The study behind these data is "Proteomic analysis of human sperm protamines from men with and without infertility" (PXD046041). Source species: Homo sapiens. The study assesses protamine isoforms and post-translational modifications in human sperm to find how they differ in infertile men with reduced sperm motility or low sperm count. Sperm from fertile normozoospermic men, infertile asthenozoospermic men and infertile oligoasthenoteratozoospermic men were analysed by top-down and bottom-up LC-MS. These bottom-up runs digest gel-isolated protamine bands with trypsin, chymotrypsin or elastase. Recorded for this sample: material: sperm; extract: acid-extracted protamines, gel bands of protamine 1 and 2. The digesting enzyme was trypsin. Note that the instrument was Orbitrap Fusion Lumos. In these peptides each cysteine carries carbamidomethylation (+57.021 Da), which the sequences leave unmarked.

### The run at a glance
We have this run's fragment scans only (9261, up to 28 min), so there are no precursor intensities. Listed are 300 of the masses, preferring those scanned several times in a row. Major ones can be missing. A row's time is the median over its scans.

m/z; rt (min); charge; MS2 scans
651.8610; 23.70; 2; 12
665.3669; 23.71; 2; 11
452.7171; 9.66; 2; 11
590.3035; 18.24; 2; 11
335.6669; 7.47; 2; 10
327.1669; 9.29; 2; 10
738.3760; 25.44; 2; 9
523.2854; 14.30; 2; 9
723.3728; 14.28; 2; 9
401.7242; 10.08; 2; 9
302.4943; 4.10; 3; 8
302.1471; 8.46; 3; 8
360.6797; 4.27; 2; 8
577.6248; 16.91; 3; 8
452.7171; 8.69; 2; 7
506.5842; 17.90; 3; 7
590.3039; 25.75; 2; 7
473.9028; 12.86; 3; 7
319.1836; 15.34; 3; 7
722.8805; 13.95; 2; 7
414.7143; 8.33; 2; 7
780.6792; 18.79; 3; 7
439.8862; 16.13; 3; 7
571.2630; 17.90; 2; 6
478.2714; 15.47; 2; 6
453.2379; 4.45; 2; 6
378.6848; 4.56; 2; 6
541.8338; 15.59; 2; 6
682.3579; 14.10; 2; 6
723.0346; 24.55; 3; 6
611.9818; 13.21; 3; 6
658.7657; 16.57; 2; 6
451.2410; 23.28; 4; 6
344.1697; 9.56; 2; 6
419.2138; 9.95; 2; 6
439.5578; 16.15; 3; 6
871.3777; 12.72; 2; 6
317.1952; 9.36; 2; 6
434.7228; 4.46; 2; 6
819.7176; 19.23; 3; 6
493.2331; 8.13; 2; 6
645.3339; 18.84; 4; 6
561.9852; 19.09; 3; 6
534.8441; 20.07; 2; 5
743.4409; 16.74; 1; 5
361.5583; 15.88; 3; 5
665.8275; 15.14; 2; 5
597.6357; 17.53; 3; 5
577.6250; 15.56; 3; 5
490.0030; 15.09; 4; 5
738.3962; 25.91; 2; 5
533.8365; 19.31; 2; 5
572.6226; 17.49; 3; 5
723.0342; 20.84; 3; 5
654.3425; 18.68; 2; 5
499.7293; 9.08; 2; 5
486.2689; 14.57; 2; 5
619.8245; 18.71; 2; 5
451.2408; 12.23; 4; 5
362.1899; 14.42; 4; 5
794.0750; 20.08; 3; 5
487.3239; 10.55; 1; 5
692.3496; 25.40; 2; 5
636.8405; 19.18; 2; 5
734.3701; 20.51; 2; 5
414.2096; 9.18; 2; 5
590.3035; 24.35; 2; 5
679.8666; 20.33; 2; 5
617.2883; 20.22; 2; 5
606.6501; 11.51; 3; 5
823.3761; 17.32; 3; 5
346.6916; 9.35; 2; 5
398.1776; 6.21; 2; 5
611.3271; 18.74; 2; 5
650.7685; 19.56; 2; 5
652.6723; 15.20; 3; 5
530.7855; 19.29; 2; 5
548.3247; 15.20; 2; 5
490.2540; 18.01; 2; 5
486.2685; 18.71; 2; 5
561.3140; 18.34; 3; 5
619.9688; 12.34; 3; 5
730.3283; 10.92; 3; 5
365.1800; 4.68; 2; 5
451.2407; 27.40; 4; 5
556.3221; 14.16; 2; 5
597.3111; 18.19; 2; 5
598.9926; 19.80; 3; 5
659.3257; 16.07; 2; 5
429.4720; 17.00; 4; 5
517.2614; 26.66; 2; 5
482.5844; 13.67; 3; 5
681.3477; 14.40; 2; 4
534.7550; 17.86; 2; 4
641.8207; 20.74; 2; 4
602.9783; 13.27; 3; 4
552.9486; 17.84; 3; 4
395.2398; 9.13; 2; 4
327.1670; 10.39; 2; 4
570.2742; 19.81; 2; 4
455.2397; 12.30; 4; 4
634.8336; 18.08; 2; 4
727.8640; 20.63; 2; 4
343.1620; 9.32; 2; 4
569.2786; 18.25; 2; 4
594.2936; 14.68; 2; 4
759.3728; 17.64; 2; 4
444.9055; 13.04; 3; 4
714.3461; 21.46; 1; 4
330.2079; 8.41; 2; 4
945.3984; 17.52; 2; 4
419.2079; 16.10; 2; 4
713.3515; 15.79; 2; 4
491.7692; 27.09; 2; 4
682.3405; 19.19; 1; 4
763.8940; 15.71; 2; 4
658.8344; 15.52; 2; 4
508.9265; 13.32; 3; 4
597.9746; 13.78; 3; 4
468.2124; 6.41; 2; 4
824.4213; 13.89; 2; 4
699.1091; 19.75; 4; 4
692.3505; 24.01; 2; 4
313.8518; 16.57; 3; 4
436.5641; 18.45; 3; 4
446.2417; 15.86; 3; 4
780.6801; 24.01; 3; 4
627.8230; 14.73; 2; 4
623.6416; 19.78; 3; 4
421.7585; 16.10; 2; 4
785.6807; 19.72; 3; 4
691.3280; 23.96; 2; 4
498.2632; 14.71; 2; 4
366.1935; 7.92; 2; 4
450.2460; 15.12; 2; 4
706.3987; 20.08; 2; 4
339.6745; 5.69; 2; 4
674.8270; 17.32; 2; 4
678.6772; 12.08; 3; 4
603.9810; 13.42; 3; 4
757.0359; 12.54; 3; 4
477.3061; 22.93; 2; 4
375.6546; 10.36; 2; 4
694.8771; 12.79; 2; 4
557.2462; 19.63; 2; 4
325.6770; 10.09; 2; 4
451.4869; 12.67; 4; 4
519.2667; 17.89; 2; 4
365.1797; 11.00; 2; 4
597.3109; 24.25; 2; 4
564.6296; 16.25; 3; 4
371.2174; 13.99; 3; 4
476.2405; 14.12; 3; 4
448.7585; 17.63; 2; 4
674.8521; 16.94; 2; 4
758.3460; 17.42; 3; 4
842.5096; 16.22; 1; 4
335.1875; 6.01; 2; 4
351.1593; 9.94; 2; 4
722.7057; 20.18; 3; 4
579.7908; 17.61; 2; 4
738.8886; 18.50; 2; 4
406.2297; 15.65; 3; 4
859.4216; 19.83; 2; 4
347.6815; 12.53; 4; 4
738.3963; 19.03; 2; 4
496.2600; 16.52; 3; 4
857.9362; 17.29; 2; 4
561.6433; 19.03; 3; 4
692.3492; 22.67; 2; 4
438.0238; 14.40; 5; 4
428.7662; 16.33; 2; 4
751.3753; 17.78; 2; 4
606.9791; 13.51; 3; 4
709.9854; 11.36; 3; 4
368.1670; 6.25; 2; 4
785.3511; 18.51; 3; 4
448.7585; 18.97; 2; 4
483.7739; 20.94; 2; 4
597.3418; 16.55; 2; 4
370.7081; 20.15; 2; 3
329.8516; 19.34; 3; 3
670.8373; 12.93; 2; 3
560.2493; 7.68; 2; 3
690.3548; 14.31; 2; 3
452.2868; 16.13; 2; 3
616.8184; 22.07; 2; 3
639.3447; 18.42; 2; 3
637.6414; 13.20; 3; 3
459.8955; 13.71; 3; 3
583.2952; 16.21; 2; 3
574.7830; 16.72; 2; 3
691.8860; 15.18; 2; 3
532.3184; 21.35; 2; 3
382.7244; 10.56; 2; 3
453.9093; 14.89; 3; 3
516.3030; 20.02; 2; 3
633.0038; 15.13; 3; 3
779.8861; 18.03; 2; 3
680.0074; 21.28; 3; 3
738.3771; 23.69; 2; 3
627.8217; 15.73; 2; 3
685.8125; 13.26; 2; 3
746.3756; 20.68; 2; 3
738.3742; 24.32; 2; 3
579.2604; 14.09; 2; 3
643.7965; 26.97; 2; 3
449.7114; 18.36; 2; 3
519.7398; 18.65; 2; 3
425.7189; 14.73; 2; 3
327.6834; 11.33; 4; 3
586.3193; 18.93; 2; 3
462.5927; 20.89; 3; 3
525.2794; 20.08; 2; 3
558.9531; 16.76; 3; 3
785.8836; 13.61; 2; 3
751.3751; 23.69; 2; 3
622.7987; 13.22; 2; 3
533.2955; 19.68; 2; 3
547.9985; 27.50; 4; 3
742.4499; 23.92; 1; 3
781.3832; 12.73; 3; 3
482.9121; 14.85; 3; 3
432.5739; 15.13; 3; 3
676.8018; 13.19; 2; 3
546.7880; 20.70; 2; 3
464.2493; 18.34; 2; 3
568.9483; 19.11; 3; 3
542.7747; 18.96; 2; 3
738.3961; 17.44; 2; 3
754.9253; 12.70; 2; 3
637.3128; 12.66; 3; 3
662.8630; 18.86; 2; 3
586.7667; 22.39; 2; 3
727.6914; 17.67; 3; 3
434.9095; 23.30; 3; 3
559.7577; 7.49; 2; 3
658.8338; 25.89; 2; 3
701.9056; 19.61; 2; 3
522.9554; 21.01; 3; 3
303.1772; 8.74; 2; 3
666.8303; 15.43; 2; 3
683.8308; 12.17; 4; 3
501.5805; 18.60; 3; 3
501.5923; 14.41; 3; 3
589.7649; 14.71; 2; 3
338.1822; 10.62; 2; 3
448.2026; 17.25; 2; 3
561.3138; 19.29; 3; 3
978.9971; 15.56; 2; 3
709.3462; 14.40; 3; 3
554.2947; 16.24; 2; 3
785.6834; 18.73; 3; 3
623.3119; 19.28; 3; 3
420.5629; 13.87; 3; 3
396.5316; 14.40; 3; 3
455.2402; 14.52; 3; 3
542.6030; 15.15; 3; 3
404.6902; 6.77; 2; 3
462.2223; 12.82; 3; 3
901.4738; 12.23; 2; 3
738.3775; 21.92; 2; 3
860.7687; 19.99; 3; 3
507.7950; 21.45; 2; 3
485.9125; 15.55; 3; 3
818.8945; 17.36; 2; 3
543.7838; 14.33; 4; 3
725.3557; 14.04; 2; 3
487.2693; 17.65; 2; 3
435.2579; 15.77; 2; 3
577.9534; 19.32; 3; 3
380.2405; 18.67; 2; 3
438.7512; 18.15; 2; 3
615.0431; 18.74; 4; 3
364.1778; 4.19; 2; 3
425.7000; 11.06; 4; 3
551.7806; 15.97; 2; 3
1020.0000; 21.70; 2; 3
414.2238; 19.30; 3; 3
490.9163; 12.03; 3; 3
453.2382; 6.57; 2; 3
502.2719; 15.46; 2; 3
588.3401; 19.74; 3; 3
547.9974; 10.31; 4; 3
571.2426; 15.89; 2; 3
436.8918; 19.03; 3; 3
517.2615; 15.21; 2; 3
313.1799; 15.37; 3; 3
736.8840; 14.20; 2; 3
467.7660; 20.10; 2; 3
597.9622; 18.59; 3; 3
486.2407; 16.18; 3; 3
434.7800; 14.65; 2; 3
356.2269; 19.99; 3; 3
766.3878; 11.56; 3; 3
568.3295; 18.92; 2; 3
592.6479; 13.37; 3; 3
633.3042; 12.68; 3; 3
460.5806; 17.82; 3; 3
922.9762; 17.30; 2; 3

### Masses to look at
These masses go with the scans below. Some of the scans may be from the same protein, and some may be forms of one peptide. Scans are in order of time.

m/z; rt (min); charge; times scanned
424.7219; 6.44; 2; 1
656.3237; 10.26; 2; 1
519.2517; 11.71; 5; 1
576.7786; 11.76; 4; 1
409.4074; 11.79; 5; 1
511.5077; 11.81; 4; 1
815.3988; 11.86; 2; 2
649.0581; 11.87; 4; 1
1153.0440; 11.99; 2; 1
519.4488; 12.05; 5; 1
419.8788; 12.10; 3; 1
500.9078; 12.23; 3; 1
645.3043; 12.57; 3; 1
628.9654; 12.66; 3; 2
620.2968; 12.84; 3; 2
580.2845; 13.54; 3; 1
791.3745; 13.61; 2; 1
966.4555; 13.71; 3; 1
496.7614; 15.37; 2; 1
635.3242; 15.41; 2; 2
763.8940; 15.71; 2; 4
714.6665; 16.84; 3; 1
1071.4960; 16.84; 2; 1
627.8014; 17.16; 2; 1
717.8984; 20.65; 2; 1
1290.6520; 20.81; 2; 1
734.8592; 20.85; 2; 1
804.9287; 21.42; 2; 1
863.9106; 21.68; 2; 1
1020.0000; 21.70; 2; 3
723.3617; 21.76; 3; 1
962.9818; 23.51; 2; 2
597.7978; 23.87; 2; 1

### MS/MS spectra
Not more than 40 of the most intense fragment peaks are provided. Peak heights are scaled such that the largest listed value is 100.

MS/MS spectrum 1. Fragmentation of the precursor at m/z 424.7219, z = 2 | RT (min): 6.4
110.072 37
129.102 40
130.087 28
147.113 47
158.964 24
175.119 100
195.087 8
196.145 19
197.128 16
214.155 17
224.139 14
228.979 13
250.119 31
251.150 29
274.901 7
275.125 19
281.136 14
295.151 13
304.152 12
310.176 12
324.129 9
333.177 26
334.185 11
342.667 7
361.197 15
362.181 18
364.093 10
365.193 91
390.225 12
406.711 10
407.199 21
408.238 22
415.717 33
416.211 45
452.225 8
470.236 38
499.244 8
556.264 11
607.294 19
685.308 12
Assignment: QLHHGEK
ID confidence: high
Protein: Semenogelin-2 (SEMG2, Q02383)
Explained peaks: {"110.072": "H immonium", "129.102": "y1-H2O", "130.087": "y1-NH3", "147.113": "y1", "195.087": "HG internal", "214.155": "a2", "224.139": "b2-H2O", "251.150": "LH internal", "275.125": "HH internal", "304.152": "y5^2+", "324.129": "HGE internal", "333.177": "y3", "342.667": "b6-H2O^2+", "361.197": "b3-H2O", "362.181": "b3-NH3", "415.717": "precursor-H2O^2+", "416.211": "precursor-NH3^2+", "452.225": "y4-H2O", "470.236": "y4", "499.244": "b4-NH3", "556.264": "b5-NH3", "607.294": "y5", "685.308": "b6-NH3"}

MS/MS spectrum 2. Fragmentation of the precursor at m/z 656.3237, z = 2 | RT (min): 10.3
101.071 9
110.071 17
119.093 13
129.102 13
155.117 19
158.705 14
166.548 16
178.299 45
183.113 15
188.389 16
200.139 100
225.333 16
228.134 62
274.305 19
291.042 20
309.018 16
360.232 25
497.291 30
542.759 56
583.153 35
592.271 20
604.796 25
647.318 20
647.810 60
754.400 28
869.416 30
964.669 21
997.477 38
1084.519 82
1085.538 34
Assignment: NLSQDQEHGRK
ID confidence: high
Protein: Semenogelin-2 (SEMG2, Q02383)
Explained peaks: {"101.071": "Q immonium", "110.071": "H immonium", "129.102": "y1-H2O", "200.139": "a2", "228.134": "b2", "360.232": "y3", "497.291": "y4", "542.759": "y9^2+", "647.318": "precursor-H2O^2+", "647.810": "precursor-NH3^2+", "754.400": "y6", "869.416": "y7", "997.477": "y8", "1084.519": "y9"}

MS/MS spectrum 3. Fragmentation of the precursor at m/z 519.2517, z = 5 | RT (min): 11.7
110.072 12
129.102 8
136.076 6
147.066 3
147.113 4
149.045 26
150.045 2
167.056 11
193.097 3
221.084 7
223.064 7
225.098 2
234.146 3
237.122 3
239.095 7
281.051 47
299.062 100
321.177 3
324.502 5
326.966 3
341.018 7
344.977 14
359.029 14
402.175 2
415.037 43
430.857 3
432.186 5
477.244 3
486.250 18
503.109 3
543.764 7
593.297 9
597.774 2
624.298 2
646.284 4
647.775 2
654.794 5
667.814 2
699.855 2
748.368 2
Assignment: NSHQNKGHYQNVVDVREEHSSK
ID confidence: fairly high
Protein: Semenogelin-2 (SEMG2, Q02383)
Explained peaks: {"110.072": "H immonium", "129.102": "y1-H2O", "136.076": "Y immonium", "147.113": "y1", "225.098": "b4-H2O^2+", "234.146": "y2", "321.177": "y3", "324.502": "y8^3+", "477.244": "y8-H2O^2+", "486.250": "y8^2+", "543.764": "y9^2+", "593.297": "y10^2+", "597.774": "b10^2+", "646.284": "b11-NH3^2+", "654.794": "b11^2+", "699.855": "y12^2+"}

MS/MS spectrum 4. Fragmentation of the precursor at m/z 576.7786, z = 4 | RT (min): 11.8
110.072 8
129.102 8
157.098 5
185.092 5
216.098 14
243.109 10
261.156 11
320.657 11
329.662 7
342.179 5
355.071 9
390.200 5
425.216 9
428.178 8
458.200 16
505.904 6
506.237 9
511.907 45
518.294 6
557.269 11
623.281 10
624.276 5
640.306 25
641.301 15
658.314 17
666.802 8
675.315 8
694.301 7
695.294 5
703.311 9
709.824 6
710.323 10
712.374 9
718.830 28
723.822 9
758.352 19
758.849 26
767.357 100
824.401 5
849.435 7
Assignment: SQNQVTIPSQDQEHGHKENK
ID confidence: high
Protein: Semenogelin-2 (SEMG2, Q02383)
Explained peaks: {"110.072": "H immonium", "129.102": "y1-H2O", "157.098": "PS-CO internal", "185.092": "PS internal", "216.098": "b2", "243.109": "QN internal", "261.156": "y2", "342.179": "NQV internal", "390.200": "y3", "425.216": "y7^2+", "428.178": "PSQD internal", "458.200": "b4", "511.907": "y13^3+", "518.294": "y4", "557.269": "b5", "640.306": "b6-H2O", "658.314": "b6", "666.802": "y11-NH3^2+", "675.315": "y11^2+", "709.824": "y12-H2O^2+", "710.323": "y12-NH3^2+", "712.374": "y6", "718.830": "y12^2+", "758.352": "y13-H2O^2+", "758.849": "y13-NH3^2+", "767.357": "y13^2+", "849.435": "y7"}

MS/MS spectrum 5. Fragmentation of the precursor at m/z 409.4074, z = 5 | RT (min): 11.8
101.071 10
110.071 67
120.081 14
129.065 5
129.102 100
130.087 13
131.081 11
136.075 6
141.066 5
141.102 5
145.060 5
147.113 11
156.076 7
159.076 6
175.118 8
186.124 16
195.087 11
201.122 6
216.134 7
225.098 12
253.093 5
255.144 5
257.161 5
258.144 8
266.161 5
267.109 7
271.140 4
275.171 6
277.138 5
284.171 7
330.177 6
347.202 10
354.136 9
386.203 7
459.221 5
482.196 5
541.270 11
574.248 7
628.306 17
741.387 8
Assignment: GKSGQSADSKQDLLSHEQK
ID confidence: fairly high
Protein: Semenogelin-2 (SEMG2, Q02383)
Explained peaks: {"101.071": "Q immonium", "110.071": "H immonium", "129.102": "y1-H2O", "130.087": "y1-NH3", "147.113": "y1", "186.124": "b2", "255.144": "b3-H2O", "257.161": "y2-H2O", "258.144": "y2-NH3", "271.140": "y4^2+", "275.171": "y2", "330.177": "b4", "386.203": "y3-H2O", "459.221": "DSKQ internal", "482.196": "SHEQ internal", "541.270": "y4", "628.306": "y5", "741.387": "y6"}

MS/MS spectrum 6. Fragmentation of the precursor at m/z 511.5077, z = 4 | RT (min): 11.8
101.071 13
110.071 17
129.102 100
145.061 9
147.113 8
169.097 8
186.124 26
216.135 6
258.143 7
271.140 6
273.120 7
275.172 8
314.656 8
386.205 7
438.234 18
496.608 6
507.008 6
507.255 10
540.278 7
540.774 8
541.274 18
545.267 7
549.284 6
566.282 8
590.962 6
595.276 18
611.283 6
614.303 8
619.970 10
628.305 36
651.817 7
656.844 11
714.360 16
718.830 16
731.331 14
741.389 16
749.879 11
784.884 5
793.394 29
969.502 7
Same neutral mass as scan 5, in a different charge state and at about the same time. The peaks in common include that scan's b2, y1, y2, y4, y4^2+, y5 and y6.
Assignment: GKSGQSADSKQDLLSHEQK
ID confidence: high
Protein: Semenogelin-2 (SEMG2, Q02383)
Explained peaks: {"101.071": "Q immonium", "110.071": "H immonium", "129.102": "y1-H2O", "145.061": "SG internal", "147.113": "y1", "169.097": "b2-NH3", "186.124": "b2", "216.135": "KS internal", "258.143": "y2-NH3", "271.140": "y4^2+", "273.120": "SGQ internal", "275.172": "y2", "314.656": "y5^2+", "386.205": "y3-H2O", "438.234": "y11^3+", "507.008": "precursor-H2O^4+", "507.255": "precursor-NH3^4+", "540.278": "y9-H2O^2+", "540.774": "y9-NH3^2+", "541.274": "y4", "545.267": "b6", "549.284": "y9^2+", "590.962": "y16^3+", "595.276": "b12^2+", "611.283": "y5-NH3", "619.970": "y17^3+", "628.305": "y5", "651.817": "b13^2+", "656.844": "y11^2+", "714.360": "y12^2+", "731.331": "b8", "741.389": "y6", "749.879": "y13^2+", "784.884": "y14-NH3^2+", "793.394": "y14^2+", "969.502": "y8"}

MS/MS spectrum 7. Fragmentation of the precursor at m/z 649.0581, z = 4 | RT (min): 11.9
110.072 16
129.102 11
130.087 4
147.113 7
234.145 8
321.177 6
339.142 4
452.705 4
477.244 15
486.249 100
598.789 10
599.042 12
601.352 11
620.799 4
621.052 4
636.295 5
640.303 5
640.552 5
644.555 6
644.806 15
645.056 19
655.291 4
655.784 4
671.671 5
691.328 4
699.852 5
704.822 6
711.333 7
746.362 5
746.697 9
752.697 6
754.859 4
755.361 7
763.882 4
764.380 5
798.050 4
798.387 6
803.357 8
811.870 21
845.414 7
Compared with scan 3, the neutral mass is about 0.98 Da heavier. The peaks in common include scan 3's y1, y2, y3, y8^2+ and y12^2+. Shifted by that mass, divided by the ion's charge: that scan's b11^2+ to 655.291.
Assignment: NSHQN[Deamidated]KGHYQNVVDVREEHSSK
ID confidence: low
Lower-ranked matches: NSHQ[Deamidated]NKGHYQNVVDVREEHSSK (very low); N[Deamidated]SHQNKGHYQNVVDVREEHSSK (very low)
Protein: Semenogelin-2 (SEMG2, Q02383)
Explained peaks, taking the likeliest candidate: {"110.072": "H immonium", "129.102": "y1-H2O", "130.087": "y1-NH3", "147.113": "y1", "234.145": "y2", "321.177": "y3", "339.142": "b3", "452.705": "b8^2+", "477.244": "y8-H2O^2+", "486.249": "y8^2+", "598.789": "y20^4+", "599.042": "y20^4+ isotope", "644.555": "precursor-H2O^4+", "644.806": "precursor-NH3^4+", "645.056": "precursor-NH3^4+ isotope", "655.291": "b11^2+", "699.852": "y12^2+", "704.822": "b12^2+", "763.882": "y13^2+", "764.380": "y13^2+ isotope", "798.050": "y20^3+", "798.387": "y20^3+ isotope", "803.357": "b14-NH3^2+", "811.870": "b14^2+", "845.414": "y14^2+"}

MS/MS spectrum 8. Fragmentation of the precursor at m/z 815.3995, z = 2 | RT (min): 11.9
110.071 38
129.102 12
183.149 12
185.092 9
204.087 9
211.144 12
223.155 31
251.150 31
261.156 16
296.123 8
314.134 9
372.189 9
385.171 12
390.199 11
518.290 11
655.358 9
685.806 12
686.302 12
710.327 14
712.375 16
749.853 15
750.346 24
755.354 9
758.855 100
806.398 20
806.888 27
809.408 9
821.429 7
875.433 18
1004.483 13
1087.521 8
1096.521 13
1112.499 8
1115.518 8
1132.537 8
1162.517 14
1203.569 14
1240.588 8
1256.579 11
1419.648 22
Assignment: IPSQ[Deamidated]AQEYGHKENK
ID confidence: fairly high
Protein: Semenogelin-2 (SEMG2, Q02383)
Explained peaks: {"110.071": "H immonium", "129.102": "y1-H2O", "183.149": "a2", "185.092": "PS internal", "211.144": "b2", "261.156": "y2", "296.123": "PSQ[Deamidated]-H2O internal", "314.134": "PSQ[Deamidated] internal", "372.189": "y3-H2O", "385.171": "PSQ[Deamidated]A internal", "390.199": "y3", "518.290": "y4", "655.358": "y5", "710.327": "y12^2+", "712.375": "y6", "749.853": "y13-H2O^2+", "750.346": "y13-NH3^2+", "755.354": "b7", "758.855": "y13^2+", "806.398": "precursor-H2O^2+", "806.888": "precursor-NH3^2+", "875.433": "y7", "1004.483": "y8", "1112.499": "b10", "1115.518": "y9-NH3", "1132.537": "y9", "1203.569": "y10", "1240.588": "b11", "1419.648": "y12"}

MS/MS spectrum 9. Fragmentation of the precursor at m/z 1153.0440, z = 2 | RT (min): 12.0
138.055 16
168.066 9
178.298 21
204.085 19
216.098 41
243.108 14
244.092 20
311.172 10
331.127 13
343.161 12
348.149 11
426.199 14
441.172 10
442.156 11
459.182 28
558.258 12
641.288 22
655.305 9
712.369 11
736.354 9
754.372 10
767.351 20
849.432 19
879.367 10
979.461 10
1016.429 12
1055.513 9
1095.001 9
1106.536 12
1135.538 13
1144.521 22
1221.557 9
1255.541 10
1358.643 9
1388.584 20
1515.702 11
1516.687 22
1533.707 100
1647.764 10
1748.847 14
Compared with scan 4, this peptide measures about 0.99 Da heavier. The peaks in common include scan 4's b2, y6, y7 and y13^2+. Shifted by that mass: that scan's b4 to 459.182, b5 to 558.258.
Assignment: SQN[Deamidated]QVTIPSQDQEHGHKENK
ID confidence: medium
Lower-ranked matches: SQNQ[Deamidated]VTIPSQDQEHGHKENK (very low)
Protein: Semenogelin-2 (SEMG2, Q02383)
Explained peaks, taking the likeliest candidate: {"216.098": "b2", "244.092": "QN[Deamidated] internal", "331.127": "b3", "343.161": "N[Deamidated]QV internal", "441.172": "b4-H2O", "442.156": "b4-NH3", "459.182": "b4", "558.258": "b5", "641.288": "b6-H2O", "712.369": "y6", "754.372": "b7-H2O", "767.351": "y13^2+", "849.432": "y7", "979.461": "y17-NH3^2+", "1106.536": "y9", "1144.521": "precursor-NH3^2+", "1221.557": "y10", "1515.702": "y13-H2O", "1516.687": "y13-NH3", "1533.707": "y13"}

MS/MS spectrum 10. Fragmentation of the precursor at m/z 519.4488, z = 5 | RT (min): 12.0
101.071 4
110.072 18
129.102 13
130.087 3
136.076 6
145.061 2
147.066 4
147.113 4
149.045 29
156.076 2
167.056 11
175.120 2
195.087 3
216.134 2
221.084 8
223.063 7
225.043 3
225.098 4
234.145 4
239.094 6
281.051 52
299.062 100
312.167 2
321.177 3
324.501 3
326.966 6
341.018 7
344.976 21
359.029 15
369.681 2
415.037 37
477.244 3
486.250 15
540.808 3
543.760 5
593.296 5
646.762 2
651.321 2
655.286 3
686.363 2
Assignment: N[Deamidated]SHQNKGHYQNVVDVREEHSSK
ID confidence: very low
Lower-ranked matches: NSHQN[Deamidated]KGHYQNVVDVREEHSSK (very low); NSHQNKGHYQN[Deamidated]VVDVREEHSSK (very low); NSHQ[Deamidated]NKGHYQNVVDVREEHSSK (very low)
Protein: Semenogelin-2 (SEMG2, Q02383), if the peptide is right
Explained peaks, taking the likeliest candidate: {"101.071": "Q immonium", "110.072": "H immonium", "129.102": "y1-H2O", "130.087": "y1-NH3", "136.076": "Y immonium", "147.113": "y1", "216.134": "y2-H2O", "234.145": "y2", "321.177": "y3", "324.501": "y8^3+", "477.244": "y8-H2O^2+", "486.250": "y8^2+", "543.760": "y9^2+", "593.296": "y10^2+", "655.286": "b11^2+"}

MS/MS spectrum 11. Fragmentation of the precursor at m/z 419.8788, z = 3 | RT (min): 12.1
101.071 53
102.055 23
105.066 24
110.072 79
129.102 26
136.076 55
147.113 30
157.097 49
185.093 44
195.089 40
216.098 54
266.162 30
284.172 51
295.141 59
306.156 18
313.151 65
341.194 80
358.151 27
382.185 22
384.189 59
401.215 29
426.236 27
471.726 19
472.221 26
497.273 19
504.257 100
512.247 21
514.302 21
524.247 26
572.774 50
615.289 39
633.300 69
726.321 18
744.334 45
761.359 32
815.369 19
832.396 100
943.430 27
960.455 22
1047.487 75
Relative to scan 8, the neutral mass is about 372.17 Da lighter. Moved by the same mass, divided by the ion's charge: scan 8's y12 to 1047.487 (y9 here), y12^2+ to 524.247 (y9^2+ here), y13^2+ to 572.774 (y10^2+ here).
Assignment: IPSQAQEYGHK
ID confidence: high
Protein: Semenogelin-2 (SEMG2, Q02383)
Explained peaks: {"101.071": "Q immonium", "102.055": "E immonium", "110.072": "H immonium", "129.102": "y1-H2O", "136.076": "Y immonium", "147.113": "y1", "157.097": "PS-CO internal", "185.093": "PS internal", "195.089": "GH internal", "216.098": "SQ internal", "266.162": "y2-H2O", "284.172": "y2", "295.141": "PSQ-H2O internal", "313.151": "PSQ internal", "341.194": "y3", "358.151": "YGH internal", "382.185": "y10^3+", "384.189": "PSQA internal", "426.236": "b4", "471.726": "y8-H2O^2+", "472.221": "y8-NH3^2+", "497.273": "b5", "504.257": "y4", "512.247": "PSQAQ internal", "524.247": "y9^2+", "572.774": "y10^2+", "615.289": "y5-H2O", "633.300": "y5", "744.334": "y6-NH3", "761.359": "y6", "815.369": "y7-NH3", "832.396": "y7", "943.430": "y8-NH3", "960.455": "y8", "1047.487": "y9"}

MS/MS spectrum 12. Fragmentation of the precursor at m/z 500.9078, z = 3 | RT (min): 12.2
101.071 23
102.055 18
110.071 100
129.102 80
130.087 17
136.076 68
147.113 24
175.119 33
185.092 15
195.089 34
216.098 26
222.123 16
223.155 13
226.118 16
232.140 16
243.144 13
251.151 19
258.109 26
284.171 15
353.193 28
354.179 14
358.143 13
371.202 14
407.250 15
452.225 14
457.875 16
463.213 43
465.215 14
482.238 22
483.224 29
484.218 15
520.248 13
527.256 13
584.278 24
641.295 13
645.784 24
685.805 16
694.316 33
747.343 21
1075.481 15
Against scan 11, the neutral mass is about 243.09 Da heavier. Shifted by that mass, divided by the ion's charge: scan 11's y2 to 527.256 (y4 here), y3 to 584.278 (y5 here), y4 to 747.343 (y6 here), y7 to 1075.481 (y9 here), y9^2+ to 645.784 (y11^2+ here).
Assignment: IPSQAQEYGHKEN
ID confidence: high
Protein: Semenogelin-2 (SEMG2, Q02383)
Explained peaks: {"101.071": "Q immonium", "102.055": "E immonium", "110.071": "H immonium", "136.076": "Y immonium", "452.225": "GHKE internal", "463.213": "y12^3+", "527.256": "y4", "584.278": "y5", "645.784": "y11^2+", "685.805": "y12-NH3^2+", "694.316": "y12^2+", "747.343": "y6", "1075.481": "y9"}

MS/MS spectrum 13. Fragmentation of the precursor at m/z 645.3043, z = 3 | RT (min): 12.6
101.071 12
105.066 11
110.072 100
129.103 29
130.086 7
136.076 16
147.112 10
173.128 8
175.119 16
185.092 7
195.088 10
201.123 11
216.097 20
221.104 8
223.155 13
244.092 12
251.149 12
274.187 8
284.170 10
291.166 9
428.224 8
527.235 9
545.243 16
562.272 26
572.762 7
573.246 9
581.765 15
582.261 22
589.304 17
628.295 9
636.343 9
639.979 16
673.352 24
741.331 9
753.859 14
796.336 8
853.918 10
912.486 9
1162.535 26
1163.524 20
Assignment: SQN[Deamidated]QVTIPSQDQEHGHK
ID confidence: very low
Lower-ranked matches: SQNQ[Deamidated]VTIPSQDQEHGHK (very low); SQNQVTIPSQDQ[Deamidated]EHGHK (very low); SQNQVTIPSQ[Deamidated]DQEHGHK (very low)
Protein: Semenogelin-2 (SEMG2, Q02383), if the peptide is right
Explained peaks, taking the likeliest candidate: {"101.071": "Q immonium", "110.072": "H immonium", "129.103": "y1-H2O", "130.086": "y1-NH3", "147.112": "y1", "216.097": "b2", "284.170": "y2", "572.762": "y10-H2O^2+", "573.246": "y10-NH3^2+", "581.765": "y10^2+"}

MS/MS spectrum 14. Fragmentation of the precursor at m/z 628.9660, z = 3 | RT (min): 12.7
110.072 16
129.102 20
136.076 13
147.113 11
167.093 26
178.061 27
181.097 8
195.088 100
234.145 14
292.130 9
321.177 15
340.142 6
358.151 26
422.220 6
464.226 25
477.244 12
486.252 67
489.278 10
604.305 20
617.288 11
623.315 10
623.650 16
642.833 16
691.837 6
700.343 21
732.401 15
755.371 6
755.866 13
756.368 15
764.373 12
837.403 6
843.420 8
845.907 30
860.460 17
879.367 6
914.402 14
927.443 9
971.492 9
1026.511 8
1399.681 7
Against scan 3, this peptide measures about 707.35 Da lighter. The peaks in common include that scan's y1, y2, y3 and y8^2+.
Assignment: GHYQN[Deamidated]VVDVREEHSSK
ID confidence: high
Protein: Semenogelin-2 (SEMG2, Q02383)
Explained peaks: {"110.072": "H immonium", "129.102": "y1-H2O", "136.076": "Y immonium", "147.113": "y1", "167.093": "a2", "195.088": "b2", "234.145": "y2", "292.130": "YQ internal", "321.177": "y3", "340.142": "b3-H2O", "358.151": "b3", "477.244": "y8-H2O^2+", "486.252": "y8^2+", "642.833": "y11^2+", "691.837": "y12-NH3^2+", "700.343": "y12^2+", "755.371": "y13-H2O^2+", "755.866": "y13-NH3^2+", "756.368": "y13-NH3^2+ isotope", "764.373": "y13^2+", "845.907": "y14^2+", "914.402": "b8", "971.492": "y8", "1399.681": "y12"}

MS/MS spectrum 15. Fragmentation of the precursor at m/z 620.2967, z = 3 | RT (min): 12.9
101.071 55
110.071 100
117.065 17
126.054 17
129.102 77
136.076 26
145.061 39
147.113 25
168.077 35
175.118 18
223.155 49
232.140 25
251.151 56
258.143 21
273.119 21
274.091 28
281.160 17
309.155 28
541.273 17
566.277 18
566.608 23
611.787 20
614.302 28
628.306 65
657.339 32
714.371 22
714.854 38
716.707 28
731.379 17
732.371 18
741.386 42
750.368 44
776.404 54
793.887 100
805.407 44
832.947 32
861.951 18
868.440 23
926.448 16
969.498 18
Compared with scan 5, the neutral mass is about 184.13 Da lighter. Shared peaks include that scan's y1, y4, y5 and y6.
Assignment: SGQSADSKQ[Deamidated]DLLSHEQK
ID confidence: fairly high
Protein: Semenogelin-2 (SEMG2, Q02383)
Explained peaks: {"101.071": "Q immonium", "110.071": "H immonium", "117.065": "a2", "129.102": "y1-H2O", "145.061": "b2", "147.113": "y1", "258.143": "y2-NH3", "273.119": "b3", "541.273": "y4", "628.306": "y5", "657.339": "y11^2+", "714.854": "y12^2+", "741.386": "y6", "750.368": "y13^2+", "793.887": "y14^2+", "969.498": "y8"}

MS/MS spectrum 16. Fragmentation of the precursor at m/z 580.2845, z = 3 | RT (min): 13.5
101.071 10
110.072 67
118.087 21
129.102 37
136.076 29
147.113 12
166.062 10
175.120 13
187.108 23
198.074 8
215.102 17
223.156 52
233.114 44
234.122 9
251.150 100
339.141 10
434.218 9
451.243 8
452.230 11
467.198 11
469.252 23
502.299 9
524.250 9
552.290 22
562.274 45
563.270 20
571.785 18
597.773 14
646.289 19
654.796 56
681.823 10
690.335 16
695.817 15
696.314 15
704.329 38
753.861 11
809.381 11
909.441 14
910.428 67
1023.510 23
Assignment: NSHQNKGHYQNVVDV
ID confidence: fairly high
Protein: Semenogelin-2 (SEMG2, Q02383)
Explained peaks: {"101.071": "Q immonium", "110.072": "H immonium", "118.087": "y1", "136.076": "Y immonium", "215.102": "y2-H2O", "233.114": "y2", "339.141": "b3", "467.198": "b4", "597.773": "b10^2+", "646.289": "b11-NH3^2+", "654.796": "b11^2+", "695.817": "b12-NH3^2+", "696.314": "b12-NH3^2+ isotope", "704.329": "b12^2+", "753.861": "b13^2+"}

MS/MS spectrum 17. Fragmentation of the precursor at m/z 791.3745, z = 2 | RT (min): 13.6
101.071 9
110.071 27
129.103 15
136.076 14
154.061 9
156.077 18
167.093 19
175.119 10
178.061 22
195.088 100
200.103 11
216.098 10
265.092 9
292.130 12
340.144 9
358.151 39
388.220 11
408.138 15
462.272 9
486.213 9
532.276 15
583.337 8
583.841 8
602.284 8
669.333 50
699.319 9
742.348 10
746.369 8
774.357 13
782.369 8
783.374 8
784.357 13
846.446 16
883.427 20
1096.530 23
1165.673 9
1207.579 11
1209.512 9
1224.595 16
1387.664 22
Relative to scan 14, the neutral mass is about 303.14 Da lighter. The peaks in common include that scan's b2 and b3. Shifted by that mass: that scan's y12 to 1096.530 (y9 here).
Assignment: GHYQNVVDVREEH
ID confidence: high
Protein: Semenogelin-2 (SEMG2, Q02383)
Explained peaks: {"101.071": "Q immonium", "110.071": "H immonium", "136.076": "Y immonium", "156.077": "y1", "167.093": "a2", "195.088": "b2", "292.130": "YQ internal", "340.144": "b3-H2O", "358.151": "b3", "486.213": "b4", "669.333": "y5", "699.319": "b6", "782.369": "precursor-H2O^2+", "784.357": "y6", "883.427": "y7", "1096.530": "y9", "1207.579": "y10-NH3", "1224.595": "y10", "1387.664": "y11"}

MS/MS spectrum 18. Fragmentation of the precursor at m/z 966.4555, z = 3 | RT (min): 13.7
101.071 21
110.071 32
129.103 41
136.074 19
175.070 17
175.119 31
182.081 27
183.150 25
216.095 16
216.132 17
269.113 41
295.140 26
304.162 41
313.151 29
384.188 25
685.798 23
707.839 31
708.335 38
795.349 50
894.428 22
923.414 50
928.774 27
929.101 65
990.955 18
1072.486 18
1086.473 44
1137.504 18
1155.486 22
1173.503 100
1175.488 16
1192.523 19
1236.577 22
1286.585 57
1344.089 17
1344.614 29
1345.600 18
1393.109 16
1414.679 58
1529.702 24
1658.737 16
Assignment: IPSQAQEYGHKEN[Deamidated]KISYQSSSTEER
ID confidence: high
Protein: Semenogelin-2 (SEMG2, Q02383)
Explained peaks: {"101.071": "Q immonium", "110.071": "H immonium", "136.074": "Y immonium", "175.070": "SS internal", "175.119": "y1", "183.150": "a2", "295.140": "PSQ-H2O internal", "304.162": "y2", "313.151": "PSQ internal", "384.188": "PSQA internal", "707.839": "y12^2+", "708.335": "y12^2+ isotope", "795.349": "y7", "923.414": "y8", "990.955": "y17^2+", "1072.486": "y18^2+", "1086.473": "y9", "1155.486": "y10-H2O", "1173.503": "y10", "1192.523": "y20-NH3^2+", "1236.577": "y21^2+", "1286.585": "y11", "1344.089": "y23^2+", "1414.679": "y12", "1529.702": "y13", "1658.737": "y14"}

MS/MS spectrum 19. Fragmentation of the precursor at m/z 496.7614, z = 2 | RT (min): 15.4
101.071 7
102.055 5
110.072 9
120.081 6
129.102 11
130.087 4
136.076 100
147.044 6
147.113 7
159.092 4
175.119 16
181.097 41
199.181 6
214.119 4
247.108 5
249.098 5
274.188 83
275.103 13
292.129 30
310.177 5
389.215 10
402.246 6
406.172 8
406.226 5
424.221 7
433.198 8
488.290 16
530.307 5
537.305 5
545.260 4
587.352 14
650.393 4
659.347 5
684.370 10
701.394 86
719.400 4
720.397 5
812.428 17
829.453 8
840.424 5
Assignment: YQNVVDVR
ID confidence: high
Protein: Semenogelin-2 (SEMG2, Q02383)
Explained peaks: {"101.071": "Q immonium", "136.076": "Y immonium", "175.119": "y1", "214.119": "NV internal", "274.188": "y2", "275.103": "b2-NH3", "292.129": "b2", "389.215": "y3", "406.172": "b3", "406.226": "y7-H2O^2+", "587.352": "y5", "684.370": "y6-NH3", "701.394": "y6", "812.428": "y7-NH3", "829.453": "y7"}

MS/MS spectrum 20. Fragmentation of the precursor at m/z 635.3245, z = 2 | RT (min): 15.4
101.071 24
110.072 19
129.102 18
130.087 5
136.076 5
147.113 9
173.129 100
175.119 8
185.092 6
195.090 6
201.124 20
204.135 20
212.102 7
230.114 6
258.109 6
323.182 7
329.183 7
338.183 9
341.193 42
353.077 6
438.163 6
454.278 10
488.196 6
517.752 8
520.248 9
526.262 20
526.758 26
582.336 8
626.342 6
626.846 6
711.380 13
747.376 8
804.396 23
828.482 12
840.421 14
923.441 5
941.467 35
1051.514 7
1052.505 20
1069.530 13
Assignment: SIQTEEQIHGK
ID confidence: high
Protein: Semenogelin-2 (SEMG2, Q02383)
Explained peaks: {"101.071": "Q immonium", "110.072": "H immonium", "129.102": "y1-H2O", "130.087": "y1-NH3", "147.113": "y1", "173.129": "a2", "201.124": "b2", "204.135": "y2", "212.102": "QT-H2O internal", "230.114": "QT internal", "258.109": "EQ internal", "323.182": "y3-H2O", "329.183": "b3", "341.193": "y3", "454.278": "y4", "488.196": "QTEE internal", "526.262": "y9-H2O^2+", "526.758": "y9-NH3^2+", "582.336": "y5", "711.380": "y6", "840.421": "y7", "941.467": "y8", "1051.514": "y9-H2O", "1052.505": "y9-NH3", "1069.530": "y9"}

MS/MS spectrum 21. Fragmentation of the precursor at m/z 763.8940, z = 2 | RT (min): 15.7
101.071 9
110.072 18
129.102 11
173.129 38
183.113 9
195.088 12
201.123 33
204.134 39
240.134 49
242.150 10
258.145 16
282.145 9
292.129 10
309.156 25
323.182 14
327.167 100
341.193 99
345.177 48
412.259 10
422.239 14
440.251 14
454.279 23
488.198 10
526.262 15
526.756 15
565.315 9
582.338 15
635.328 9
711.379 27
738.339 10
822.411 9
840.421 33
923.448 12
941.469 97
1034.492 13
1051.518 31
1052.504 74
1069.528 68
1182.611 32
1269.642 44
Compared with scan 20, this peptide measures about 257.14 Da heavier. Shared peaks include scan 20's y2, y3, y4, y5, y6, y7, y8 and y9.
Assignment: GSISIQTEEQIHGK
ID confidence: high
Protein: Semenogelin-2 (SEMG2, Q02383)
Explained peaks: {"101.071": "Q immonium", "110.072": "H immonium", "129.102": "y1-H2O", "173.129": "SI-CO internal", "183.113": "SI-H2O internal", "195.088": "HG internal", "201.123": "SI internal", "204.134": "y2", "240.134": "b3-H2O", "242.150": "IQ internal", "258.145": "b3", "323.182": "y3-H2O", "327.167": "b4-H2O", "341.193": "y3", "345.177": "b4", "440.251": "b5-H2O", "454.279": "y4", "488.198": "QTEE internal", "526.262": "y9-H2O^2+", "526.756": "y9-NH3^2+", "565.315": "y5-NH3", "582.338": "y5", "635.328": "y11^2+", "711.379": "y6", "822.411": "y7-H2O", "840.421": "y7", "941.469": "y8", "1051.518": "y9-H2O", "1052.504": "y9-NH3", "1069.528": "y9", "1182.611": "y10", "1269.642": "y11"}

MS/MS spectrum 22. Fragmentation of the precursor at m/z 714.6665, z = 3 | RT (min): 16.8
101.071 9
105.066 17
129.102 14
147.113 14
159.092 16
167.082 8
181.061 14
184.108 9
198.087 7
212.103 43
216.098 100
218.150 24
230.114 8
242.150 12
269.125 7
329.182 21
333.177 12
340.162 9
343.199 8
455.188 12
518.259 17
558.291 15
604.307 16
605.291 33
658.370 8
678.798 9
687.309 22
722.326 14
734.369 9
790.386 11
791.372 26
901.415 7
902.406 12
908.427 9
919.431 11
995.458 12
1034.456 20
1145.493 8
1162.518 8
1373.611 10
Assignment: SQIQTPNPNQDQWSGQN[Deamidated]AK
ID confidence: fairly high
Protein: Semenogelin-2 (SEMG2, Q02383)
Explained peaks: {"101.071": "Q immonium", "129.102": "y1-H2O", "147.113": "y1", "159.092": "W immonium", "184.108": "PN-CO internal", "198.087": "b2-H2O", "212.103": "PN internal", "216.098": "b2", "218.150": "y2", "230.114": "QT internal", "242.150": "QI internal", "329.182": "b3", "333.177": "y3", "340.162": "PNQ internal", "343.199": "IQT internal", "455.188": "PNQD internal", "518.259": "y5", "558.291": "b5", "605.291": "y6", "678.798": "y12-NH3^2+", "687.309": "y12^2+", "791.372": "y7", "901.415": "y8-H2O", "902.406": "y8-NH3", "919.431": "y8", "1034.456": "y9", "1145.493": "y10-NH3", "1162.518": "y10", "1373.611": "y12"}

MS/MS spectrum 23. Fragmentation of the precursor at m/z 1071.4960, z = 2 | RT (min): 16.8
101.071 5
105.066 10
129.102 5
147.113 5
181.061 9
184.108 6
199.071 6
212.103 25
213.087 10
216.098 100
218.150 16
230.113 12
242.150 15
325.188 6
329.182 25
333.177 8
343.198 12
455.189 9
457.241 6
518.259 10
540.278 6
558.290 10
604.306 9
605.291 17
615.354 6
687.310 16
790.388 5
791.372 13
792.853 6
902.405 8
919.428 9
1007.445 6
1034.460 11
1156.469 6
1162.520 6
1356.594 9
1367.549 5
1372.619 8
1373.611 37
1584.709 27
The same neutral mass as scan 22, at another charge and at about the same time. Recurring here: that scan's y5, y6, y7, y8, y9, y10, y12 and y12^2+.
Assignment: SQIQTPNPNQDQWSGQN[Deamidated]AK
ID confidence: high
Protein: Semenogelin-2 (SEMG2, Q02383)
Explained peaks: {"101.071": "Q immonium", "129.102": "y1-H2O", "147.113": "y1", "184.108": "PN-CO internal", "199.071": "b2-NH3", "212.103": "PN internal", "216.098": "b2", "218.150": "y2", "230.113": "QT internal", "242.150": "QI internal", "325.188": "IQT-H2O internal", "329.182": "b3", "333.177": "y3", "343.198": "IQT internal", "455.189": "PNQD internal", "457.241": "b4", "518.259": "y5", "540.278": "b5-H2O", "558.290": "b5", "605.291": "y6", "687.310": "y12^2+", "791.372": "y7", "792.853": "y14^2+", "902.405": "y8-NH3", "919.428": "y8", "1034.460": "y9", "1162.520": "y10", "1356.594": "y12-NH3", "1373.611": "y12", "1584.709": "y14"}

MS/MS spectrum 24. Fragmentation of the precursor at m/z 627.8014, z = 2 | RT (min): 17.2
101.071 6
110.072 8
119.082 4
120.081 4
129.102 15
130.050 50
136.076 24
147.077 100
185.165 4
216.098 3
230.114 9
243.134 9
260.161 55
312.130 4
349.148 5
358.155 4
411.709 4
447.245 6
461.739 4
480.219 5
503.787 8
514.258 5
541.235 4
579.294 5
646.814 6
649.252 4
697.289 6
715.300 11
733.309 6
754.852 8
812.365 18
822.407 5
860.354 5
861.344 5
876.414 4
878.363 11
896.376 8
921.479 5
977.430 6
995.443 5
Assignment: TQGGSQSSYVLQ
ID confidence: fairly high
Protein: Semenogelin-2 (SEMG2, Q02383)
Explained peaks: {"101.071": "Q immonium", "130.050": "y1-NH3", "136.076": "Y immonium", "147.077": "y1", "216.098": "SQ internal", "230.114": "b2", "243.134": "y2-NH3", "260.161": "y2", "541.235": "b6-H2O", "715.300": "b8-H2O", "733.309": "b8", "878.363": "b9-H2O", "896.376": "b9", "977.430": "b10-H2O", "995.443": "b10"}

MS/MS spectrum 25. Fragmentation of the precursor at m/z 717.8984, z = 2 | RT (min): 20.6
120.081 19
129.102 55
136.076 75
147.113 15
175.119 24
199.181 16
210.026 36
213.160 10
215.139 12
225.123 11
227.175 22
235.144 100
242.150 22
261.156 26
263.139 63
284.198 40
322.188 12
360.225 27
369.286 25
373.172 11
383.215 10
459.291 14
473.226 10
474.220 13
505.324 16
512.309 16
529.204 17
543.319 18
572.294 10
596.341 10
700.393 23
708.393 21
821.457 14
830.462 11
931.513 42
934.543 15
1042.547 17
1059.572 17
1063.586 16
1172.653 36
Assignment: YVLQTEELVVNK
ID confidence: high
Protein: Semenogelin-2 (SEMG2, Q02383)
Explained peaks: {"129.102": "y1-H2O", "136.076": "Y immonium", "147.113": "y1", "213.160": "VL internal", "235.144": "a2", "242.150": "LQ internal", "261.156": "y2", "263.139": "b2", "360.225": "y3", "459.291": "y4", "473.226": "TEEL internal", "830.462": "y7", "931.513": "y8", "1042.547": "y9-NH3", "1059.572": "y9", "1172.653": "y10"}

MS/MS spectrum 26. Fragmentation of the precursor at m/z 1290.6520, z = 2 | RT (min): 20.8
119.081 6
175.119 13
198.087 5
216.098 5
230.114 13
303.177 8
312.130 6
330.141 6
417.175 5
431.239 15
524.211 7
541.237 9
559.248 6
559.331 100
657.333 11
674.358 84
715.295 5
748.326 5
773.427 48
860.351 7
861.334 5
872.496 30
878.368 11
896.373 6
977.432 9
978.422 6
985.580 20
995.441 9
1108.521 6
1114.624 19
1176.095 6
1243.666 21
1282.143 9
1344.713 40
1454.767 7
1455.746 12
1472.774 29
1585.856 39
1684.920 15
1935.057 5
Compared with scan 24, this peptide measures about 1325.70 Da heavier. Shared peaks include that scan's b2, b9 and b10. Moved by the same mass: scan 24's y1 to 1472.774 (y12 here), y2 to 1585.856 (y13 here).
Assignment: TQGGSQSSYVLQTEELVVN[Deamidated]KQQR
ID confidence: high
Protein: Semenogelin-2 (SEMG2, Q02383)
Explained peaks: {"175.119": "y1", "198.087": "SQ-H2O internal", "216.098": "SQ internal", "230.114": "b2", "303.177": "y2", "330.141": "QGGS internal", "431.239": "y3", "541.237": "b6-H2O", "559.248": "b6", "559.331": "y4", "657.333": "y5-NH3", "674.358": "y5", "715.295": "b8-H2O", "773.427": "y6", "872.496": "y7", "878.368": "b9-H2O", "896.373": "b9", "977.432": "b10-H2O", "978.422": "b10-NH3", "985.580": "y8", "995.441": "b10", "1108.521": "b11", "1114.624": "y9", "1176.095": "y21^2+", "1243.666": "y10", "1282.143": "precursor-NH3^2+", "1344.713": "y11", "1454.767": "y12-H2O", "1455.746": "y12-NH3", "1472.774": "y12", "1585.856": "y13", "1684.920": "y14"}

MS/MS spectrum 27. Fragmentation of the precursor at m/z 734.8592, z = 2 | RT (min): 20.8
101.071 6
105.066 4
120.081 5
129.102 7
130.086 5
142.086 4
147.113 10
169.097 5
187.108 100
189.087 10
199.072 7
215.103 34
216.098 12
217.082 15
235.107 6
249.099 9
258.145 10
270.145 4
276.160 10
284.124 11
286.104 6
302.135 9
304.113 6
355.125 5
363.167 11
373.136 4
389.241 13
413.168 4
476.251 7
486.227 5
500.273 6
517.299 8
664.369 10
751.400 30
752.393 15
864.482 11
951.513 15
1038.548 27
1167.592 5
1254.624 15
Assignment: DVSQ[Deamidated]SSISFQIEK
ID confidence: high
Protein: Semenogelin-2 (SEMG2, Q02383)
Explained peaks: {"101.071": "Q immonium", "120.081": "F immonium", "129.102": "y1-H2O", "130.086": "y1-NH3", "147.113": "y1", "187.108": "a2", "189.087": "SQ[Deamidated]-CO internal", "199.072": "SQ[Deamidated]-H2O internal", "215.103": "b2", "217.082": "SQ[Deamidated] internal", "235.107": "SF internal", "258.145": "y2-H2O", "284.124": "b3-H2O", "286.104": "SQ[Deamidated]S-H2O internal", "302.135": "b3", "304.113": "SQ[Deamidated]S internal", "363.167": "SFQ internal", "389.241": "y3", "413.168": "b4-H2O", "476.251": "ISFQ internal", "500.273": "y4-NH3", "517.299": "y4", "664.369": "y5", "751.400": "y6", "864.482": "y7", "951.513": "y8", "1038.548": "y9", "1167.592": "y10", "1254.624": "y11"}

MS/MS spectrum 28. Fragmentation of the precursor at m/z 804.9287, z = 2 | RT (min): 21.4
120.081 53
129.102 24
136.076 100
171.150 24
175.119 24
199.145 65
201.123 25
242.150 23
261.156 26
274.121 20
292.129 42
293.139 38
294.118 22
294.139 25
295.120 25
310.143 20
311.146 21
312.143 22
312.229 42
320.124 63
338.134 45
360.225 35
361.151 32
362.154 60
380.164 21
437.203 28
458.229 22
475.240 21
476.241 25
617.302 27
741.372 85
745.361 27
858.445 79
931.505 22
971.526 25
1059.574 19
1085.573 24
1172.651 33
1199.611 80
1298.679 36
Compared with scan 25, this peptide measures about 174.06 Da heavier. Recurring here: that scan's y2, y3, y8, y9 and y10. Moved by the same mass: scan 25's b2 to 437.203 (b4 here).
Assignment: SSYVLQTEELVVNK
ID confidence: fairly high
Protein: Semenogelin-2 (SEMG2, Q02383)
Explained peaks: {"129.102": "y1-H2O", "136.076": "Y immonium", "261.156": "y2", "310.143": "a3", "312.229": "LVV internal", "320.124": "b3-H2O", "338.134": "b3", "360.225": "y3", "437.203": "b4", "931.505": "y8", "1059.574": "y9", "1172.651": "y10"}

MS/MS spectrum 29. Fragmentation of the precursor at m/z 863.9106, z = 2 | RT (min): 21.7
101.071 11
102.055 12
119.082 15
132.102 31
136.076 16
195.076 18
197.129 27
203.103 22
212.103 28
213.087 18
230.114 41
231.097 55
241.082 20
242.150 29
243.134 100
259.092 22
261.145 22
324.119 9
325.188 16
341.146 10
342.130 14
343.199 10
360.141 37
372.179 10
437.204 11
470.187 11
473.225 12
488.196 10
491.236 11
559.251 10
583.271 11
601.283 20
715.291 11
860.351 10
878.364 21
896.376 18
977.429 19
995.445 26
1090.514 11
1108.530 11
Compared with scan 24, this peptide measures about 472.22 Da heavier. Recurring here: that scan's b2, b9 and b10.
Assignment: TQGGSQSSYVLQTEEL
ID confidence: high
Protein: Semenogelin-2 (SEMG2, Q02383)
Explained peaks: {"101.071": "Q immonium", "102.055": "E immonium", "132.102": "y1", "136.076": "Y immonium", "203.103": "TE-CO internal", "212.103": "b2-H2O", "213.087": "b2-NH3", "230.114": "b2", "231.097": "TE internal", "241.082": "EE-H2O internal", "242.150": "LQ internal", "243.134": "y2-H2O", "259.092": "EE internal", "261.145": "y2", "325.188": "LQT-H2O internal", "342.130": "TEE-H2O internal", "343.199": "LQT internal", "360.141": "TEE internal", "372.179": "y3-H2O", "437.204": "SSYV internal", "473.225": "y4-H2O", "491.236": "y4", "559.251": "b6", "601.283": "y5-H2O", "878.364": "b9-H2O", "896.376": "b9", "977.429": "b10-H2O", "995.445": "b10", "1090.514": "b11-H2O", "1108.530": "b11"}

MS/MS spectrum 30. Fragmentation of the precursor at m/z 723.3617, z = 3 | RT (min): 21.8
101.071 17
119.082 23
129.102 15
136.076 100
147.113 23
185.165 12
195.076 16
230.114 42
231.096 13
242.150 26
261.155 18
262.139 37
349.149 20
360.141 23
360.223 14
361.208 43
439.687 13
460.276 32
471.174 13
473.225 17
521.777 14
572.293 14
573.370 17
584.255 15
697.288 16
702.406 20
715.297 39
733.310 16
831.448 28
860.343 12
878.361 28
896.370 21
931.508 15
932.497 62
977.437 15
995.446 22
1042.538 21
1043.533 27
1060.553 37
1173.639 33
Compared with scan 26, the neutral mass is about 412.23 Da lighter. Recurring here: that scan's b2, b9 and b10. Shifted by that mass: scan 26's y5 to 262.139 (y2 here), y6 to 361.208 (y3 here), y7 to 460.276 (y4 here), y9 to 702.406 (y6 here), y10 to 831.448 (y7 here).
Assignment: TQGGSQSSYVLQTEELVVN[Deamidated]K
ID confidence: high
Protein: Semenogelin-2 (SEMG2, Q02383)
Explained peaks: {"101.071": "Q immonium", "129.102": "y1-H2O", "136.076": "Y immonium", "147.113": "y1", "230.114": "b2", "231.096": "TE internal", "242.150": "LQ internal", "262.139": "y2", "360.141": "TEE internal", "361.208": "y3", "460.276": "y4", "473.225": "TEEL internal", "521.777": "y9-H2O^2+", "573.370": "y5", "702.406": "y6", "715.297": "b8-H2O", "733.310": "b8", "831.448": "y7", "878.361": "b9-H2O", "896.370": "b9", "932.497": "y8", "977.437": "b10-H2O", "995.446": "b10", "1042.538": "y9-H2O", "1043.533": "y9-NH3", "1060.553": "y9", "1173.639": "y10"}

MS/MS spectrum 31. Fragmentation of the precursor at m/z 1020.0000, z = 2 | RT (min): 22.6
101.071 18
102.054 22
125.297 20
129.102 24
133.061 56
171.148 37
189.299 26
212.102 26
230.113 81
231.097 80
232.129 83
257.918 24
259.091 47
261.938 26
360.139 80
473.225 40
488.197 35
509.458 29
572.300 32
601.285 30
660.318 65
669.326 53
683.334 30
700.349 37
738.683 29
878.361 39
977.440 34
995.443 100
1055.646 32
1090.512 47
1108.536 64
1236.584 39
Against scan 29, this peptide measures about 312.18 Da heavier. Recurring here: scan 29's b2, b10 and b11.
Assignment: TQGGSQSSYVLQTEELVVN
ID confidence: fairly high
Protein: Semenogelin-2 (SEMG2, Q02383)
Explained peaks: {"101.071": "Q immonium", "102.054": "E immonium", "133.061": "y1", "212.102": "b2-H2O", "230.113": "b2", "231.097": "TE internal", "232.129": "y2", "259.091": "EE internal", "360.139": "TEE internal", "473.225": "TEEL internal", "488.197": "QTEE internal", "878.361": "b9-H2O", "977.440": "b10-H2O", "995.443": "b10", "1090.512": "b11-H2O", "1108.536": "b11", "1236.584": "b12"}

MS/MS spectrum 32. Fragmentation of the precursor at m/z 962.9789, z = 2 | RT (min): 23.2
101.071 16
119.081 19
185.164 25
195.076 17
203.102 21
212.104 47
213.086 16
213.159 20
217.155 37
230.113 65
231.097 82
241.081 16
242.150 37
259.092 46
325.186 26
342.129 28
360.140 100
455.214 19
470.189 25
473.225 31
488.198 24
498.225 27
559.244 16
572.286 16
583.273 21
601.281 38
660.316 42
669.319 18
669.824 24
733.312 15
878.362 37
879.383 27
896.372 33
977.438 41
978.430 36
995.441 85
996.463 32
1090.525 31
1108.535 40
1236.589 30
Against scan 31, the neutral mass is about 114.04 Da lighter. Shared peaks include scan 31's b2, b10, b11 and b12.
Assignment: TQGGSQSSYVLQTEELVV
ID confidence: fairly high
Protein: Semenogelin-2 (SEMG2, Q02383)
Explained peaks: {"101.071": "Q immonium", "212.104": "b2-H2O", "213.086": "b2-NH3", "217.155": "y2", "230.113": "b2", "342.129": "TEE-H2O internal", "360.140": "TEE internal", "473.225": "TEEL internal", "488.198": "QTEE internal", "559.244": "b6", "733.312": "b8", "878.362": "b9-H2O", "896.372": "b9", "977.438": "b10-H2O", "978.430": "b10-NH3", "995.441": "b10", "1090.525": "b11-H2O", "1108.535": "b11", "1236.589": "b12"}

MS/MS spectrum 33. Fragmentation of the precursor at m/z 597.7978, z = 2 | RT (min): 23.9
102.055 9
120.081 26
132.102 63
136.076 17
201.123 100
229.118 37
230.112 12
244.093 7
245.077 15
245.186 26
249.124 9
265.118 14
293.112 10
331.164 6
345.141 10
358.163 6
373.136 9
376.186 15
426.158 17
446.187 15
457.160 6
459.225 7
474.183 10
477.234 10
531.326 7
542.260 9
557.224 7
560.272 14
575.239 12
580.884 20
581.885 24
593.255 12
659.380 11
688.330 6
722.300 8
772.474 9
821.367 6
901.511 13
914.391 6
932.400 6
Assignment: DIFTTQDELL
ID confidence: high
Protein: Semenogelin-2 (SEMG2, Q02383)
Explained peaks: {"102.055": "E immonium", "120.081": "F immonium", "132.102": "y1", "201.123": "a2", "229.118": "b2", "230.112": "TQ internal", "244.093": "QD internal", "245.077": "DE internal", "245.186": "y2", "249.124": "FT internal", "331.164": "TTQ internal", "345.141": "TQD internal", "358.163": "DEL internal", "373.136": "QDE internal", "376.186": "b3", "446.187": "TTQD internal", "459.225": "b4-H2O", "474.183": "TQDE internal", "477.234": "b4", "560.272": "b5-H2O", "688.330": "b6-H2O", "821.367": "b7", "932.400": "b8-H2O"}

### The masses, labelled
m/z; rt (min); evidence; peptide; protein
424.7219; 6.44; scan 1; QLHHGEK; SEMG2
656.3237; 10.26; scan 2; NLSQDQEHGRK; SEMG2
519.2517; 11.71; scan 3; NSHQNKGHYQNVVDVREEHSSK; SEMG2
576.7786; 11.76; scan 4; SQNQVTIPSQDQEHGHKENK; SEMG2
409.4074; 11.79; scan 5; GKSGQSADSKQDLLSHEQK; SEMG2
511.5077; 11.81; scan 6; GKSGQSADSKQDLLSHEQK; SEMG2
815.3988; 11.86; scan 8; IPSQ[Deamidated]AQEYGHKENK; SEMG2
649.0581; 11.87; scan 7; NSHQN[Deamidated]KGHYQNVVDVREEHSSK (site uncertain); SEMG2
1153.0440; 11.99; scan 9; SQN[Deamidated]QVTIPSQDQEHGHKENK (site uncertain); SEMG2
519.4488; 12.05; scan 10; N[Deamidated]SHQNKGHYQNVVDVREEHSSK (only a guess); SEMG2, if the peptide is right
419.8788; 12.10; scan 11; IPSQAQEYGHK; SEMG2
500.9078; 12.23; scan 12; IPSQAQEYGHKEN; SEMG2
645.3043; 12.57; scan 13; SQN[Deamidated]QVTIPSQDQEHGHK (only a guess); SEMG2, if the peptide is right
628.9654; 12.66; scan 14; GHYQN[Deamidated]VVDVREEHSSK; SEMG2
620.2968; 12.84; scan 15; SGQSADSKQ[Deamidated]DLLSHEQK; SEMG2
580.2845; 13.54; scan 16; NSHQNKGHYQNVVDV; SEMG2
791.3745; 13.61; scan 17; GHYQNVVDVREEH; SEMG2
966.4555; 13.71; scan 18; IPSQAQEYGHKEN[Deamidated]KISYQSSSTEER; SEMG2
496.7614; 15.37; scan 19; YQNVVDVR; SEMG2
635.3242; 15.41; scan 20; SIQTEEQIHGK; SEMG2
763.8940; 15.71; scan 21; GSISIQTEEQIHGK; SEMG2
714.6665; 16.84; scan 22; SQIQTPNPNQDQWSGQN[Deamidated]AK; SEMG2
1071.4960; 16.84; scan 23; SQIQTPNPNQDQWSGQN[Deamidated]AK; SEMG2
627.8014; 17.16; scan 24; TQGGSQSSYVLQ; SEMG2
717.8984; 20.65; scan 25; YVLQTEELVVNK; SEMG2
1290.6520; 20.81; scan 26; TQGGSQSSYVLQTEELVVN[Deamidated]KQQR; SEMG2
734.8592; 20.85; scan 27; DVSQ[Deamidated]SSISFQIEK; SEMG2
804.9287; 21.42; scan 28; SSYVLQTEELVVNK; SEMG2
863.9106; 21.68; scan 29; TQGGSQSSYVLQTEEL; SEMG2
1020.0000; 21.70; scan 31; TQGGSQSSYVLQTEELVVN; SEMG2
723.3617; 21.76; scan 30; TQGGSQSSYVLQTEELVVN[Deamidated]K; SEMG2
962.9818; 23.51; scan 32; TQGGSQSSYVLQTEELVV; SEMG2
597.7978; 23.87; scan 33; DIFTTQDELL; SEMG2

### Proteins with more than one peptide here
- Scans 1, 2, 3, 4, 5, 6, 7, 8, 9, 11, 12, 14, 15, 16, 17, 18, 19, 20, 21, 22, 23, 24, 25, 26, 27, 28, 29, 30, 31, 32 and 33: 27 peptides of Semenogelin-2 (SEMG2, Q02383). These scans cover residues 186-208, 212-233, 252-261, 272-282, 297-303, 372-385, 392-416, 446-465, 488-500 and 506-543 of its 582 residues. Scans 10 and 13 may belong here too.